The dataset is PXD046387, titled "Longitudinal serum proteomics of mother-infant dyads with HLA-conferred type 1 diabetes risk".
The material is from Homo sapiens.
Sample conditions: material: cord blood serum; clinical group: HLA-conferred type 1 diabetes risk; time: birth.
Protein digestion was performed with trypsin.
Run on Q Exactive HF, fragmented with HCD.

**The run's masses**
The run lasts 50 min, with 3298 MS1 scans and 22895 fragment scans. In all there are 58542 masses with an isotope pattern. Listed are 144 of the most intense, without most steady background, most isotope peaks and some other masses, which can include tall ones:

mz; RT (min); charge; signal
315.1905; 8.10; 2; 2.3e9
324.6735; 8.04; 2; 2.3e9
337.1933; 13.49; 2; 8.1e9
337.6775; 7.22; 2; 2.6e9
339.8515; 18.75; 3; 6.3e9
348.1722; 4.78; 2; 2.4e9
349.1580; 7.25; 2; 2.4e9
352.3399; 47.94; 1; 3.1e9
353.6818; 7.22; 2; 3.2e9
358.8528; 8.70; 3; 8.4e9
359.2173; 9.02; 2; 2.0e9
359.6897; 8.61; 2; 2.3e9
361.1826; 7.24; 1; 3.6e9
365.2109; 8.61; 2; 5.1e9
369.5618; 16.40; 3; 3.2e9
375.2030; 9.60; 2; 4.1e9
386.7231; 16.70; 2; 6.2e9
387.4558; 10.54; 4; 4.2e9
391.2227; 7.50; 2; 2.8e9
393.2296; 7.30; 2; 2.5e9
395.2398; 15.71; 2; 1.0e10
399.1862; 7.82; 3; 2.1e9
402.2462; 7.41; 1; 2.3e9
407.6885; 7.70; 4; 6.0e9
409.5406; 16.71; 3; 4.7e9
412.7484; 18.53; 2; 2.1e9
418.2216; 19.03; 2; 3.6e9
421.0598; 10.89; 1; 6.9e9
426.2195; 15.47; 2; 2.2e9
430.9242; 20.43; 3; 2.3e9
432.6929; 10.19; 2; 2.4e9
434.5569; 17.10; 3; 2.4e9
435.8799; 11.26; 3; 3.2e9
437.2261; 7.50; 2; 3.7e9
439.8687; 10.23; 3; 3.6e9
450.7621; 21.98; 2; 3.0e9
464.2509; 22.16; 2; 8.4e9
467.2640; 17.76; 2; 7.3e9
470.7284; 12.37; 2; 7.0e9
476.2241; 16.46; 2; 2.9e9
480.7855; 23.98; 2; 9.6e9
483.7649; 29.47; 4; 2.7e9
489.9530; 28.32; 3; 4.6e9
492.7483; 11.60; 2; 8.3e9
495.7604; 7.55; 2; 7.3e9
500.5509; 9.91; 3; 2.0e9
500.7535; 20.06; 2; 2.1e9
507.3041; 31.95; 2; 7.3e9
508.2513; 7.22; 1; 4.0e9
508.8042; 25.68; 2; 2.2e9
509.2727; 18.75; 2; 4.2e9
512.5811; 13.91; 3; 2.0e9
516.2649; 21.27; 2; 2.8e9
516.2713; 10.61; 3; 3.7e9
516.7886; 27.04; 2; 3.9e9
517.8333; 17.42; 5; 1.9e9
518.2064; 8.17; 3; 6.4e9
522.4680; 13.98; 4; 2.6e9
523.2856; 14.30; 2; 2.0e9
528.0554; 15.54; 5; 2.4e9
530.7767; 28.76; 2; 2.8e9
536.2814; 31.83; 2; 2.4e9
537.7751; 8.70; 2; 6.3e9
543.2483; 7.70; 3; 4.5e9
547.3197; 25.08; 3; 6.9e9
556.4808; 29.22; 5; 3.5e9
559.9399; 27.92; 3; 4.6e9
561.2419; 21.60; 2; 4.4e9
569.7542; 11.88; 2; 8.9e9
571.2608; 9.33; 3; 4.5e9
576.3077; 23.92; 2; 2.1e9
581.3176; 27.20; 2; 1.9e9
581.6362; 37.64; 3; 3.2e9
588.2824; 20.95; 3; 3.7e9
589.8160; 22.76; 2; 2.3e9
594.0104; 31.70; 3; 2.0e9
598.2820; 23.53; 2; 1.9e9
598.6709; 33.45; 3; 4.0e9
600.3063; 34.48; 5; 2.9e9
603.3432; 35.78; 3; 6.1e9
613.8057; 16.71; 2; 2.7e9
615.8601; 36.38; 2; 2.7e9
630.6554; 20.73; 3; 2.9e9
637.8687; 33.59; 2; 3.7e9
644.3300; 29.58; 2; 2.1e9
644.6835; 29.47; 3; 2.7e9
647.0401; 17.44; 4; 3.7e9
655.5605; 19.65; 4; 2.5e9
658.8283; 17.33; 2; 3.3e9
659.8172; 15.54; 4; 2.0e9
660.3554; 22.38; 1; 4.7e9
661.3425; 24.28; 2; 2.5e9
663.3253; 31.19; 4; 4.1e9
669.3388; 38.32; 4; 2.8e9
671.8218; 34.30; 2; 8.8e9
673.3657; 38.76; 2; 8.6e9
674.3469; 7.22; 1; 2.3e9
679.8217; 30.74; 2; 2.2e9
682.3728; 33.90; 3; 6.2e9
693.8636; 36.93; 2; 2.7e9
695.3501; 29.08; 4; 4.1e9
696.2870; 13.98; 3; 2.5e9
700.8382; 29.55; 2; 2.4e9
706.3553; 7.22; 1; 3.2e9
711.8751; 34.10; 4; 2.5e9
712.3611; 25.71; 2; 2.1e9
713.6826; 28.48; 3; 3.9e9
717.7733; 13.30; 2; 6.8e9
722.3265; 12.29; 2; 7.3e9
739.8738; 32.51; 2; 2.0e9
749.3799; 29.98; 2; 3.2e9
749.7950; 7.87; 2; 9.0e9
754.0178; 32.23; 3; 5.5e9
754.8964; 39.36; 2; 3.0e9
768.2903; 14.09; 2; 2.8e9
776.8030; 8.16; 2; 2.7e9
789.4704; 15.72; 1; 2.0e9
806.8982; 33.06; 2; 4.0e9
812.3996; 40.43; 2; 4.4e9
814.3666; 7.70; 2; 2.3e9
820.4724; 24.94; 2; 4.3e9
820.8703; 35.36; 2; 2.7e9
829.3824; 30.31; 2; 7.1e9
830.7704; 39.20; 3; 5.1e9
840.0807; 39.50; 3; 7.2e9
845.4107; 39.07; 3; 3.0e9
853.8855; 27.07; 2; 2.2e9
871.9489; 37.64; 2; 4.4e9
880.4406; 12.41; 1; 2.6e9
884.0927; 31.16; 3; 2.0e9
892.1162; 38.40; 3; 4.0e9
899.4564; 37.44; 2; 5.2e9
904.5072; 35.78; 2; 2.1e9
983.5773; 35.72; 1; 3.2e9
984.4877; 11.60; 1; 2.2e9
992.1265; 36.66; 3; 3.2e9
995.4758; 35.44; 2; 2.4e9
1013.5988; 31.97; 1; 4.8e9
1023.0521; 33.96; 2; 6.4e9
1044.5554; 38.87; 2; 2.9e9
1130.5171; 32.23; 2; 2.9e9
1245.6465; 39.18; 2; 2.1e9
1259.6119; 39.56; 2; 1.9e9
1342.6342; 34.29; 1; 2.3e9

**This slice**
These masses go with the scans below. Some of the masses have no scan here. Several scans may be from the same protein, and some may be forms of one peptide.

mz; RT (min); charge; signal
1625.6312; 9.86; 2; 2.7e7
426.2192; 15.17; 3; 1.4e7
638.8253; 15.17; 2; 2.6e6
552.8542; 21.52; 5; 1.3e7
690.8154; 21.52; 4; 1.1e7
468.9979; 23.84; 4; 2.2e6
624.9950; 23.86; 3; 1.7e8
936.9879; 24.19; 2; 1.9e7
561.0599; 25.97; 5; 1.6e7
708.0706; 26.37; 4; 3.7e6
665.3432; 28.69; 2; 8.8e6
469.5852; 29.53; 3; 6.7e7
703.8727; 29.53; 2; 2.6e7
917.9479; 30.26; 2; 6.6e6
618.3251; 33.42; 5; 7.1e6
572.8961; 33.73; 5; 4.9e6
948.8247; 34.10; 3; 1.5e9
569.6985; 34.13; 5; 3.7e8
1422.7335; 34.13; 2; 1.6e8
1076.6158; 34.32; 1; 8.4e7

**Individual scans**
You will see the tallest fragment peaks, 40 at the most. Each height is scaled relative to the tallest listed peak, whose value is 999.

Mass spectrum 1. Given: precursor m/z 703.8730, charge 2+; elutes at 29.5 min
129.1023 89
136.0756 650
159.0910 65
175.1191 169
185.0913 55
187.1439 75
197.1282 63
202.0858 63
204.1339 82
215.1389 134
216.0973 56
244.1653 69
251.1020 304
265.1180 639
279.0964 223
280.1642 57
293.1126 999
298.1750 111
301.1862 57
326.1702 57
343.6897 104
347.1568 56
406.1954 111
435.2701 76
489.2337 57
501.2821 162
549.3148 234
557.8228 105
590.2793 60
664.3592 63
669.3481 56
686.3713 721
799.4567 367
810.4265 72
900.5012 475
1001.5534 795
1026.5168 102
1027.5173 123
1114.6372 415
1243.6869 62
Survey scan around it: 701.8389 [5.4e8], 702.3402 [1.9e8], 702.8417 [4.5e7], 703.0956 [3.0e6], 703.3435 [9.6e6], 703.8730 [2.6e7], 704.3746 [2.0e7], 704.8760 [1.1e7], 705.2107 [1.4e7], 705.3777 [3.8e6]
Fragment assignments: immonium Y (136.0756) | y1 (175.1191) | internal IT-28 (187.1439) | internal IT-18 (197.1282) | internal IT (215.1389) | a2 (265.1180) | b2 (293.1126) | y5^2 (343.6897) | b3 (406.1954) | y3 (435.2701) | b4-18 (489.2337) | y8^2 (501.2821) | y4 (549.3148) | y9^2 (557.8228) | b5-18 (590.2793) | y5-17 (669.3481) | y5 (686.3713) | y6 (799.4567) | y7 (900.5012) | y8 (1001.5534) | y9 (1114.6372) | y10 (1243.6869)
Candidate: YEITTIHNLFR - very high, 99%
Protein: Heparin cofactor 2 (SERPIND1, P05546)

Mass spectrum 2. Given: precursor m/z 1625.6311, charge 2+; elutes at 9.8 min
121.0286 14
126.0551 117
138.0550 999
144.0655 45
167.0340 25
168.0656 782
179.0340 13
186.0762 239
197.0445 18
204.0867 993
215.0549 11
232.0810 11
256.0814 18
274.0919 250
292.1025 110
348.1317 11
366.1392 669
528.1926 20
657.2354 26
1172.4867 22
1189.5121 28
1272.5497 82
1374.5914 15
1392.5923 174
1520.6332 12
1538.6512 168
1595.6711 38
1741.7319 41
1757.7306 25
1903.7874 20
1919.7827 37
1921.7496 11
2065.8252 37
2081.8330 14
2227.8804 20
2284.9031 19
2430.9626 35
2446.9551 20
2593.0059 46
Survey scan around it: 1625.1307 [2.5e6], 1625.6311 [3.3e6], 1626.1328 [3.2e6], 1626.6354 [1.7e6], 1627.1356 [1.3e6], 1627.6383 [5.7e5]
Fragment assignments: none
Candidate: unassigned

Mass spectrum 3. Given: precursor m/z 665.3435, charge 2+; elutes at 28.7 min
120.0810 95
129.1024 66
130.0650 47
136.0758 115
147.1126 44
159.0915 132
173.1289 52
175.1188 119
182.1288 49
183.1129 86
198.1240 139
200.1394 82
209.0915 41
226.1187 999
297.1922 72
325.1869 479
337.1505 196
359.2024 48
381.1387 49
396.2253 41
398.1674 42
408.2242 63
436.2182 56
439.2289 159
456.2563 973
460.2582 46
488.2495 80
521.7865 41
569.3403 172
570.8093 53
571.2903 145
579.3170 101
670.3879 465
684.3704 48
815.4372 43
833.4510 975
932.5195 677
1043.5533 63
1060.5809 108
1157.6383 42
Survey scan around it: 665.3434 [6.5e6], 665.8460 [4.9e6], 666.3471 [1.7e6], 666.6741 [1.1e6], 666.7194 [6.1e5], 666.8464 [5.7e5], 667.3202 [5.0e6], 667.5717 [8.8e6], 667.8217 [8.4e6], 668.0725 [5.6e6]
Fragment assignments: immonium Y (136.0758) | y1 (175.1188) | internal PQ-28 (198.1240) | internal PQ (226.1187) | internal PQV (325.1869) | y3 (359.2024) | b3-17 (381.1387) | b3 (398.1674) | y7-18^2 (408.2242) | y4-17 (439.2289) | y4 (456.2563) | internal PQVY (488.2495) | y9-18^2 (521.7865) | y5 (569.3403) | y10-17^2 (570.8093) | y10^2 (579.3170) | y6 (670.3879) | y7-18 (815.4372) | y7 (833.4510) | y8 (932.5195) | y9-17 (1043.5533) | y9 (1060.5809) | y10 (1157.6383)
Candidate: [Carbamyl]-EPQVYTLPPSR - high, 90%
Protein: Immunoglobulin gamma-1 heavy chain (P0DOX5) (or a close relative)

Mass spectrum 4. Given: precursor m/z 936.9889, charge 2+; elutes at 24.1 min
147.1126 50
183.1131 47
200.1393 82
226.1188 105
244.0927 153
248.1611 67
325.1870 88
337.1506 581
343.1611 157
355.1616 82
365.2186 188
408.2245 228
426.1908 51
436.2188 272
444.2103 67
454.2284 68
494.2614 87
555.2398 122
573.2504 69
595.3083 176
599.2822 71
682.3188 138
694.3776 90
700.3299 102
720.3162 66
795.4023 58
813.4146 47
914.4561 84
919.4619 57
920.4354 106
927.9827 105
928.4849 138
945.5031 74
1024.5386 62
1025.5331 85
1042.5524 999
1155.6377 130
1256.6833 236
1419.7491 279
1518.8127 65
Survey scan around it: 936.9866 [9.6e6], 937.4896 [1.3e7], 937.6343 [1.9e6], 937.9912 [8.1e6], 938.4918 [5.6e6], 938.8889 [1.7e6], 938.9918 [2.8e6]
Fragment assignments: y1 (147.1126) | internal PQ (226.1188) | y2 (248.1611) | internal PQV (325.1870) | b3-18 (337.1506) | b3 (355.1616) | b4-18 (436.2188) | b4 (454.2284) | b5-18 (599.2822) | internal PPSRDE (682.3188) | b6-18 (700.3299) | b14^2 (813.4146) | precursor-18^2 (927.9827) | b8 (928.4849) | y8 (945.5031) | y9-18 (1024.5386) | b9 (1025.5331) | y9 (1042.5524) | y10 (1155.6377) | y11 (1256.6833) | y12 (1419.7491) | y13 (1518.8127)
Candidate: EPQVYTLPPSRDELTK - very high, 99%
Protein: Immunoglobulin gamma-1 heavy chain (P0DOX5) (or a close relative)

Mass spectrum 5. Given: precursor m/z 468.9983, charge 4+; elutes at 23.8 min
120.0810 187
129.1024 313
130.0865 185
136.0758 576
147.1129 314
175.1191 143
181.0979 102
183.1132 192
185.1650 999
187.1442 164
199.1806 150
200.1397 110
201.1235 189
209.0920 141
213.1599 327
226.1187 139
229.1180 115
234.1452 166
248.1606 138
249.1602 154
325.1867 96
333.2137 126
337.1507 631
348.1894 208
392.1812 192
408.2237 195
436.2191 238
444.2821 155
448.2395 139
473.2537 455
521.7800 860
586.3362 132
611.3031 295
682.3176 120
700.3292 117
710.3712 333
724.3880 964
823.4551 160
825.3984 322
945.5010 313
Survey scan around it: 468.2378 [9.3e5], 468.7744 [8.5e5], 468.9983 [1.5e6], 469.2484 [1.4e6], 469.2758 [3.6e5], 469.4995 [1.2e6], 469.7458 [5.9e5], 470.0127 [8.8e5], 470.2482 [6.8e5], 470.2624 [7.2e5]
Same neutral mass as scan 4, at another charge and at about the same time. Shared peaks include that scan's y1, y2 and y8.
Fragment assignments: y1-18 (129.1024) | y1-17 (130.0865) | immonium Y (136.0758) | y1 (147.1129) | b2-18 (209.0920) | internal PQ (226.1187) | y2 (248.1606) | internal PQV (325.1867) | b3-18 (337.1507) | y9^3 (348.1894) | b4-18 (436.2191) | y8^2 (473.2537) | y9^2 (521.7800) | internal PPSRDE (682.3176) | b6-18 (700.3292) | y12^2 (710.3712) | y8 (945.5010)
Candidate: EPQVYTLPPSRDELTK - high, 90%
Protein: Immunoglobulin gamma-1 heavy chain (P0DOX5) (or a close relative)

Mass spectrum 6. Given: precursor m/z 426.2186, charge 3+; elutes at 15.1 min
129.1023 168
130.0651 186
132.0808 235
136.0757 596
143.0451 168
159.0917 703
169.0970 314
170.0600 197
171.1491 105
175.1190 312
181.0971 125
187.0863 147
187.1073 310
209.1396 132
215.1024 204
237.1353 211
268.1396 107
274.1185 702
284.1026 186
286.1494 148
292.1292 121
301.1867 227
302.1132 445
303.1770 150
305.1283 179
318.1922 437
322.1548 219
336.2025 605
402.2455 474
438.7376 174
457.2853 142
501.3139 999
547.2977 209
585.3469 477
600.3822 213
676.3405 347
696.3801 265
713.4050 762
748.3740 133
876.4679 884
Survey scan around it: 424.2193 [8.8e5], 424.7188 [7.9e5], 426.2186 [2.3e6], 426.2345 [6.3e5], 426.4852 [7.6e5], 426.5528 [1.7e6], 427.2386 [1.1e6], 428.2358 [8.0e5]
Fragment assignments: y1-18 (129.1023) | immonium Y (136.0757) | immonium W (159.0917) | a2 (187.1073) | b2 (215.1024) | y3 (301.1867) | y7^2 (438.7376) | y4 (457.2853) | y5 (585.3469) | y6-17 (696.3801) | y6 (713.4050) | y7 (876.4679)
Candidate: VDWYQQRPGK - very high, 99%
Protein: Immunoglobulin lambda variable 9-49 (IGLV9-49, A0A0B4J1Y8)
Probable second peptide in the scan: HVVPNEVVVQR (3+, m/z 425.91): y1 (175.1190) | b2 (237.1353) | y2 (303.1770) | b3 (336.2025) | y3 (402.2455) | y4 (501.3139) | b5 (547.2977) | y5 (600.3822) | b6 (676.3405)

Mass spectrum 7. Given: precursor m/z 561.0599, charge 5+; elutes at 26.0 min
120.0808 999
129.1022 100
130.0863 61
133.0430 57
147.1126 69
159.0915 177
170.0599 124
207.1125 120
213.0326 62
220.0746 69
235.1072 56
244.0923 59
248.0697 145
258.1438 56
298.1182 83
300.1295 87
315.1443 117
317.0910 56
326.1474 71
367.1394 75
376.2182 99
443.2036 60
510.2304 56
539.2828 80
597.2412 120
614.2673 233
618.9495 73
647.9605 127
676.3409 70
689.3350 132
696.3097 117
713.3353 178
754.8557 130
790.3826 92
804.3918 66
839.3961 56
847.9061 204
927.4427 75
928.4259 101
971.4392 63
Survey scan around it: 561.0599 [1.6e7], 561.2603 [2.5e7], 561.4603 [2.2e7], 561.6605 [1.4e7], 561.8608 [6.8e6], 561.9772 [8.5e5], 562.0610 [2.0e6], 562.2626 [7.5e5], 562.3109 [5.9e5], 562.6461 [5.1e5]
Fragment assignments: immonium F (120.0808) | y1-18 (129.1022) | y1-17 (130.0863) | immonium C(cam) (133.0430) | y1 (147.1126) | immonium W (159.0915) | internal FS-28 (207.1125) | internal SC[Carbamidomethyl]-28 (220.0746) | internal FS (235.1072) | internal SC[Carbamidomethyl] (248.0697) | y2-17 (258.1438) | b2-17 (298.1182) | internal QGN (300.1295) | b2 (315.1443) | y3 (376.2182) | b3 (443.2036) | y4 (539.2828) | b5-17 (597.2412) | b5 (614.2673) | y15^3 (618.9495) | y16^3 (647.9605) | y5 (676.3409) | y11^2 (689.3350) | b6-17 (696.3097) | b6 (713.3353) | y12^2 (754.8557) | y6 (790.3826) | y13^2 (804.3918) | y14-17^2 (839.3961) | y14^2 (847.9061) | y7 (927.4427) | y16^2 (971.4392)
Candidate: WQQGNVFSC[Carbamidomethyl]SVMHEALHNHYTQK - very high, 99%
Protein: Immunoglobulin gamma-1 heavy chain (P0DOX5) (or a close relative)

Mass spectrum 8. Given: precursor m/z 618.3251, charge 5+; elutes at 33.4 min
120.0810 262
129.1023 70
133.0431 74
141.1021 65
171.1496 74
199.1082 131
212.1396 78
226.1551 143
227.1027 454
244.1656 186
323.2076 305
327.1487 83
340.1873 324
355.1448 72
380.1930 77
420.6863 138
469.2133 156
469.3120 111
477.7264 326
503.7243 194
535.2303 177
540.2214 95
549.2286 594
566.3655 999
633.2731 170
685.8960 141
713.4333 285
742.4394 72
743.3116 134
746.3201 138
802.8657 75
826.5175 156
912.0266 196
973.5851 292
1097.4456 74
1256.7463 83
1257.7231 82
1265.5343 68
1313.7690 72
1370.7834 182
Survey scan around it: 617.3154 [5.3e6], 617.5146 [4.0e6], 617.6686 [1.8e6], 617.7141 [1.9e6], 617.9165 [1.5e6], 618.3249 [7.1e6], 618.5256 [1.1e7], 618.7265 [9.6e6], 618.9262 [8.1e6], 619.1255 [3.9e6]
Fragment assignments: immonium F (120.0810) | y1-18 (129.1023) | immonium C(cam) (133.0431) | y2-18 (226.1551) | b2-17 (227.1027) | y2 (244.1656) | internal PPK (323.2076) | internal PEL (340.1873) | internal C[Carbamidomethyl]PP (355.1448) | b7^2 (420.6863) | b8^2 (469.2133) | y4 (469.3120) | b9-18^2 (540.2214) | b9^2 (549.2286) | y5 (566.3655) | b11^2 (633.2731) | y13^2 (685.8960) | y6 (713.4333) | y14^2 (742.4394) | b6 (743.3116) | b13^2 (746.3201) | b14^2 (802.8657) | y7 (826.5175) | y17^2 (912.0266) | y8 (973.5851) | b9 (1097.4456) | y11 (1256.7463) | b11 (1265.5343) | y12 (1313.7690) | y13 (1370.7834)
Candidate: DKTHTC[Carbamidomethyl]PPC[Carbamidomethyl]PAPELLGGPSVFLFPPKPK - high, 90%
Protein: Immunoglobulin gamma-1 heavy chain (P0DOX5) (or a close relative)

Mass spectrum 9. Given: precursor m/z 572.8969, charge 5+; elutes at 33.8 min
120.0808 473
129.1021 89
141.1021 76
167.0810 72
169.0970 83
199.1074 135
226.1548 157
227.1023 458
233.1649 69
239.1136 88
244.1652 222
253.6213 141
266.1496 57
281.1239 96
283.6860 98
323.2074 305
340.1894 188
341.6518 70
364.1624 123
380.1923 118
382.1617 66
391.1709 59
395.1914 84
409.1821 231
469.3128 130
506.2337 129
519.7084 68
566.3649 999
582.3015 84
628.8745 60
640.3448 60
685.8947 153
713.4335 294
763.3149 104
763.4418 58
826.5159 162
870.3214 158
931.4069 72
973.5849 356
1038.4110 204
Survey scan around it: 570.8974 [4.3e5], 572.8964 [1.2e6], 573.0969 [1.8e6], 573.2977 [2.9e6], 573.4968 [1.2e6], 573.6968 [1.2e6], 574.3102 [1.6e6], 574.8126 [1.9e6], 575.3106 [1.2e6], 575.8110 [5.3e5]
Fragment assignments: immonium F (120.0808) | y1-18 (129.1021) | internal PA-28 (141.1021) | internal PA (169.0970) | internal PE-28 (199.1074) | y2-18 (226.1548) | internal PE (227.1023) | b2 (239.1136) | y2 (244.1652) | internal PAP (266.1496) | y5^2 (283.6860) | internal PPK (323.2074) | internal PAPE (395.1914) | y4 (469.3128) | b9^2 (519.7084) | y5 (566.3649) | y11^2 (628.8745) | y13^2 (685.8947) | y6 (713.4335) | y7 (826.5159) | b7 (870.3214) | y8 (973.5849) | b9 (1038.4110)
Candidate: THTC[Carbamidomethyl]PP[Oxidation]C[Carbamidomethyl]PAPELLGGPSVFLFPPKPK - very low, 20%; alternatively THTC[Carbamidomethyl]P[Oxidation]PC[Carbamidomethyl]PAPELLGGPSVFLFPPKPK - very low, 20%
Protein: Immunoglobulin gamma-1 heavy chain (P0DOX5) (or a close relative), if the peptide is right

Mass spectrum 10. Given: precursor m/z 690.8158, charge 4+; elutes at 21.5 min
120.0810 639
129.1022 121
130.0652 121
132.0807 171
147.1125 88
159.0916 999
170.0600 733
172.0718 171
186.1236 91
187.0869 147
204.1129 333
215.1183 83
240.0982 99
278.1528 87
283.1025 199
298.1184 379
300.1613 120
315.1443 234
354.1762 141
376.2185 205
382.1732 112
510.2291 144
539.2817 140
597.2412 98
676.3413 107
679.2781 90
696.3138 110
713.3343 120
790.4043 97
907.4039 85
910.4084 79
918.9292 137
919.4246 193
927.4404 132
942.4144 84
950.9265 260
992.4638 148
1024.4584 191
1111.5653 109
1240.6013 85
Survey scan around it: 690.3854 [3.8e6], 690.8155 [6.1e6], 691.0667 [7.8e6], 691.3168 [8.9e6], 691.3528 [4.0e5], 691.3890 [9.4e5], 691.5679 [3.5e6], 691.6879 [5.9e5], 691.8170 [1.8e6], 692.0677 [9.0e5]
Against scan 7, this peptide measures about 41.03 Da lighter. Recurring here: that scan's b2, b6, y1, y3, y4, y5 and y7. Moved by the same mass, divided by the ion's charge: scan 7's y16^2 to 950.9265.
Fragment assignments: immonium F (120.0810) | y1-18 (129.1022) | y1 (147.1125) | immonium W (159.0916) | internal GN (172.0718) | b2-17 (298.1184) | b2 (315.1443) | y3 (376.2185) | y4 (539.2817) | b5-17 (597.2412) | y5 (676.3413) | b6-17 (696.3138) | b6 (713.3343) | y15^2 (907.4039) | y7-17 (910.4084) | y16-64^2 (918.9292) | y16-64^2 M+1 (919.4246) | y7 (927.4404) | y16-17^2 (942.4144) | y16^2 (950.9265) | y17-64^2 (992.4638) | y17^2 (1024.4584) | y9 (1111.5653) | y10 (1240.6013)
Candidate: WQQGNVFSCSVM[Oxidation]HEALHNHYTQK - high, 90%; alternatively WQQGNVFSCSVMH[Oxidation]EALHNHYTQK - very low, 5%
Protein: Immunoglobulin gamma-1 heavy chain (P0DOX5) (or a close relative)

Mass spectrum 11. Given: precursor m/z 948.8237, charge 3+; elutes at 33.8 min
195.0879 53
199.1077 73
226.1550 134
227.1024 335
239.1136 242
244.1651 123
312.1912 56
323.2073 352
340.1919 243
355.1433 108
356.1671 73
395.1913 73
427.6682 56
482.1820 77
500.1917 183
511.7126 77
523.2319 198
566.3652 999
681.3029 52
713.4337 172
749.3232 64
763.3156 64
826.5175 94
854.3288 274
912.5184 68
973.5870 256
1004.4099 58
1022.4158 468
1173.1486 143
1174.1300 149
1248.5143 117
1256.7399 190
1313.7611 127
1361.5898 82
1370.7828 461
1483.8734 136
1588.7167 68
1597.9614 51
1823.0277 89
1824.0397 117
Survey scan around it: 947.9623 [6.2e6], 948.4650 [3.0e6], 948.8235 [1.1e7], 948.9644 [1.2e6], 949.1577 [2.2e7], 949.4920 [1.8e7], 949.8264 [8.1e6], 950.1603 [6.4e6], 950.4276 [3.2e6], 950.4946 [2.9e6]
Compared with scan 8, this peptide measures about 243.14 Da lighter. Recurring here: that scan's y2, y5, y6, y7, y8, y11, y12 and y13. Shifted by that mass, divided by the ion's charge: that scan's b9^2 to 427.6682 (b7^2 here), b11 to 1022.4158 (b9 here), b11^2 to 511.7126 (b9^2 here), b14^2 to 681.3029 (b12^2 here).
Fragment assignments: internal PE-28 (199.1077) | y2-18 (226.1550) | internal PE (227.1024) | b2 (239.1136) | y2 (244.1651) | internal PPK (323.2073) | internal C[Carbamidomethyl]PP (355.1433) | internal PAPE (395.1913) | b7^2 (427.6682) | b4-18 (482.1820) | b4 (500.1917) | b9^2 (511.7126) | internal PPC[Carbamidomethyl]PA (523.2319) | y5 (566.3652) | b12^2 (681.3029) | y6 (713.4337) | y7 (826.5175) | b7 (854.3288) | y8 (973.5870) | b9-18 (1004.4099) | b9 (1022.4158) | y22^2 (1173.1486) | b11 (1248.5143) | y11 (1256.7399) | y12 (1313.7611) | b12 (1361.5898) | y13 (1370.7828) | y14 (1483.8734) | b15 (1588.7167)
Candidate: THTC[Carbamidomethyl]PPC[Carbamidomethyl]PAPELLGGPSVFLFPPKPK - very high, 99%
Protein: Immunoglobulin gamma-1 heavy chain (P0DOX5) (or a close relative)

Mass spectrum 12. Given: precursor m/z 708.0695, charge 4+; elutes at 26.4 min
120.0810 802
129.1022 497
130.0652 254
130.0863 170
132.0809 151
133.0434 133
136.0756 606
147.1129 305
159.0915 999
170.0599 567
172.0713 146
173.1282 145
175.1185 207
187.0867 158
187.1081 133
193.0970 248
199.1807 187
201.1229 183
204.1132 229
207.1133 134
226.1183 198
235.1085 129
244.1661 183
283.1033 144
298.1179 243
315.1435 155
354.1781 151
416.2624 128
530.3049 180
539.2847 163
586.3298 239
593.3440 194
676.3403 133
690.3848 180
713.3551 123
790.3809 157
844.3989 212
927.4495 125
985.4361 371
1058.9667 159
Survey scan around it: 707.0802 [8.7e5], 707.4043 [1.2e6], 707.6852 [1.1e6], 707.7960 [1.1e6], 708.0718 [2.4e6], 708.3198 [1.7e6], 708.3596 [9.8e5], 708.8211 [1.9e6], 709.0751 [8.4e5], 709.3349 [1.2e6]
Fragment assignments: immonium F (120.0810) | y1-18 (129.1022) | y1-17 (130.0863) | immonium C(cam) (133.0434) | immonium Y (136.0756) | y1 (147.1129) | immonium W (159.0915) | internal GN (172.0713) | internal FS-28 (207.1133) | y5^3 (226.1183) | internal FS (235.1085) | b2-17 (298.1179) | b2 (315.1435) | y4 (539.2847) | y5 (676.3403) | y6 (790.3809) | y7 (927.4495) | y16^2 (985.4361) | y17^2 (1058.9667)
Candidate: WQQGNVFSC[Carbamidomethyl]S[Formyl]VMHEALHNHYTQK - very low, 20%; alternatively WQQGNVFS[Formyl]C[Carbamidomethyl]SVMHEALHNHYTQK - very low, 20%
Protein: Immunoglobulin gamma-1 heavy chain (P0DOX5) (or a close relative), if the peptide is right

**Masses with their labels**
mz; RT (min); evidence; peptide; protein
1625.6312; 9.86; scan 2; no label; -
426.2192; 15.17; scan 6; VDWYQQRPGK; IGLV9-49
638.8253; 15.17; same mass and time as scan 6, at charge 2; VDWYQQRPGK; IGLV9-49
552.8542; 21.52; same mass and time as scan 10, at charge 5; WQQGNVFSCSVM[Oxidation]HEALHNHYTQK (site uncertain); Immunoglobulin gamma-1 heavy chain (P0DOX5) (or a close relative)
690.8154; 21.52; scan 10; WQQGNVFSCSVM[Oxidation]HEALHNHYTQK (site uncertain); Immunoglobulin gamma-1 heavy chain (P0DOX5) (or a close relative)
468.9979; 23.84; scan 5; EPQVYTLPPSRDELTK; Immunoglobulin gamma-1 heavy chain (P0DOX5) (or a close relative)
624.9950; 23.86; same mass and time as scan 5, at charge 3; EPQVYTLPPSRDELTK; Immunoglobulin gamma-1 heavy chain (P0DOX5) (or a close relative)
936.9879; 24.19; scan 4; EPQVYTLPPSRDELTK; Immunoglobulin gamma-1 heavy chain (P0DOX5) (or a close relative)
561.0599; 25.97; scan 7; WQQGNVFSC[Carbamidomethyl]SVMHEALHNHYTQK; Immunoglobulin gamma-1 heavy chain (P0DOX5) (or a close relative)
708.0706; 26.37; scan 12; WQQGNVFSC[Carbamidomethyl]S[Formyl]VMHEALHNHYTQK (only a guess); Immunoglobulin gamma-1 heavy chain (P0DOX5) (or a close relative), if the peptide is right
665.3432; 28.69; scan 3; [Carbamyl]-EPQVYTLPPSR; Immunoglobulin gamma-1 heavy chain (P0DOX5) (or a close relative)
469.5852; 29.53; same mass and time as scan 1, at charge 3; YEITTIHNLFR; SERPIND1
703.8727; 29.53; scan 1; YEITTIHNLFR; SERPIND1
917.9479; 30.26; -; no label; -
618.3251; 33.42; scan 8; DKTHTC[Carbamidomethyl]PPC[Carbamidomethyl]PAPELLGGPSVFLFPPKPK; Immunoglobulin gamma-1 heavy chain (P0DOX5) (or a close relative)
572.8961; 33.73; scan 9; THTC[Carbamidomethyl]PP[Oxidation]C[Carbamidomethyl]PAPELLGGPSVFLFPPKPK (only a guess); Immunoglobulin gamma-1 heavy chain (P0DOX5) (or a close relative), if the peptide is right
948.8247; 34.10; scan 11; THTC[Carbamidomethyl]PPC[Carbamidomethyl]PAPELLGGPSVFLFPPKPK; Immunoglobulin gamma-1 heavy chain (P0DOX5) (or a close relative)
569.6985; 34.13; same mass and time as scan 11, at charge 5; THTC[Carbamidomethyl]PPC[Carbamidomethyl]PAPELLGGPSVFLFPPKPK; Immunoglobulin gamma-1 heavy chain (P0DOX5) (or a close relative)
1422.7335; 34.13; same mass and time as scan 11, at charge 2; THTC[Carbamidomethyl]PPC[Carbamidomethyl]PAPELLGGPSVFLFPPKPK; Immunoglobulin gamma-1 heavy chain (P0DOX5) (or a close relative)
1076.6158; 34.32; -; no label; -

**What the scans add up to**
- Scans 3, 4, 5, 7, 8, 10 and 11: 5 peptides of Immunoglobulin gamma-1 heavy chain (P0DOX5). These scans cover residues 223-250, 347-362 and 419-441 of its 449 residues. Each could also come from a close relative. Scans 9 and 12 may belong here too.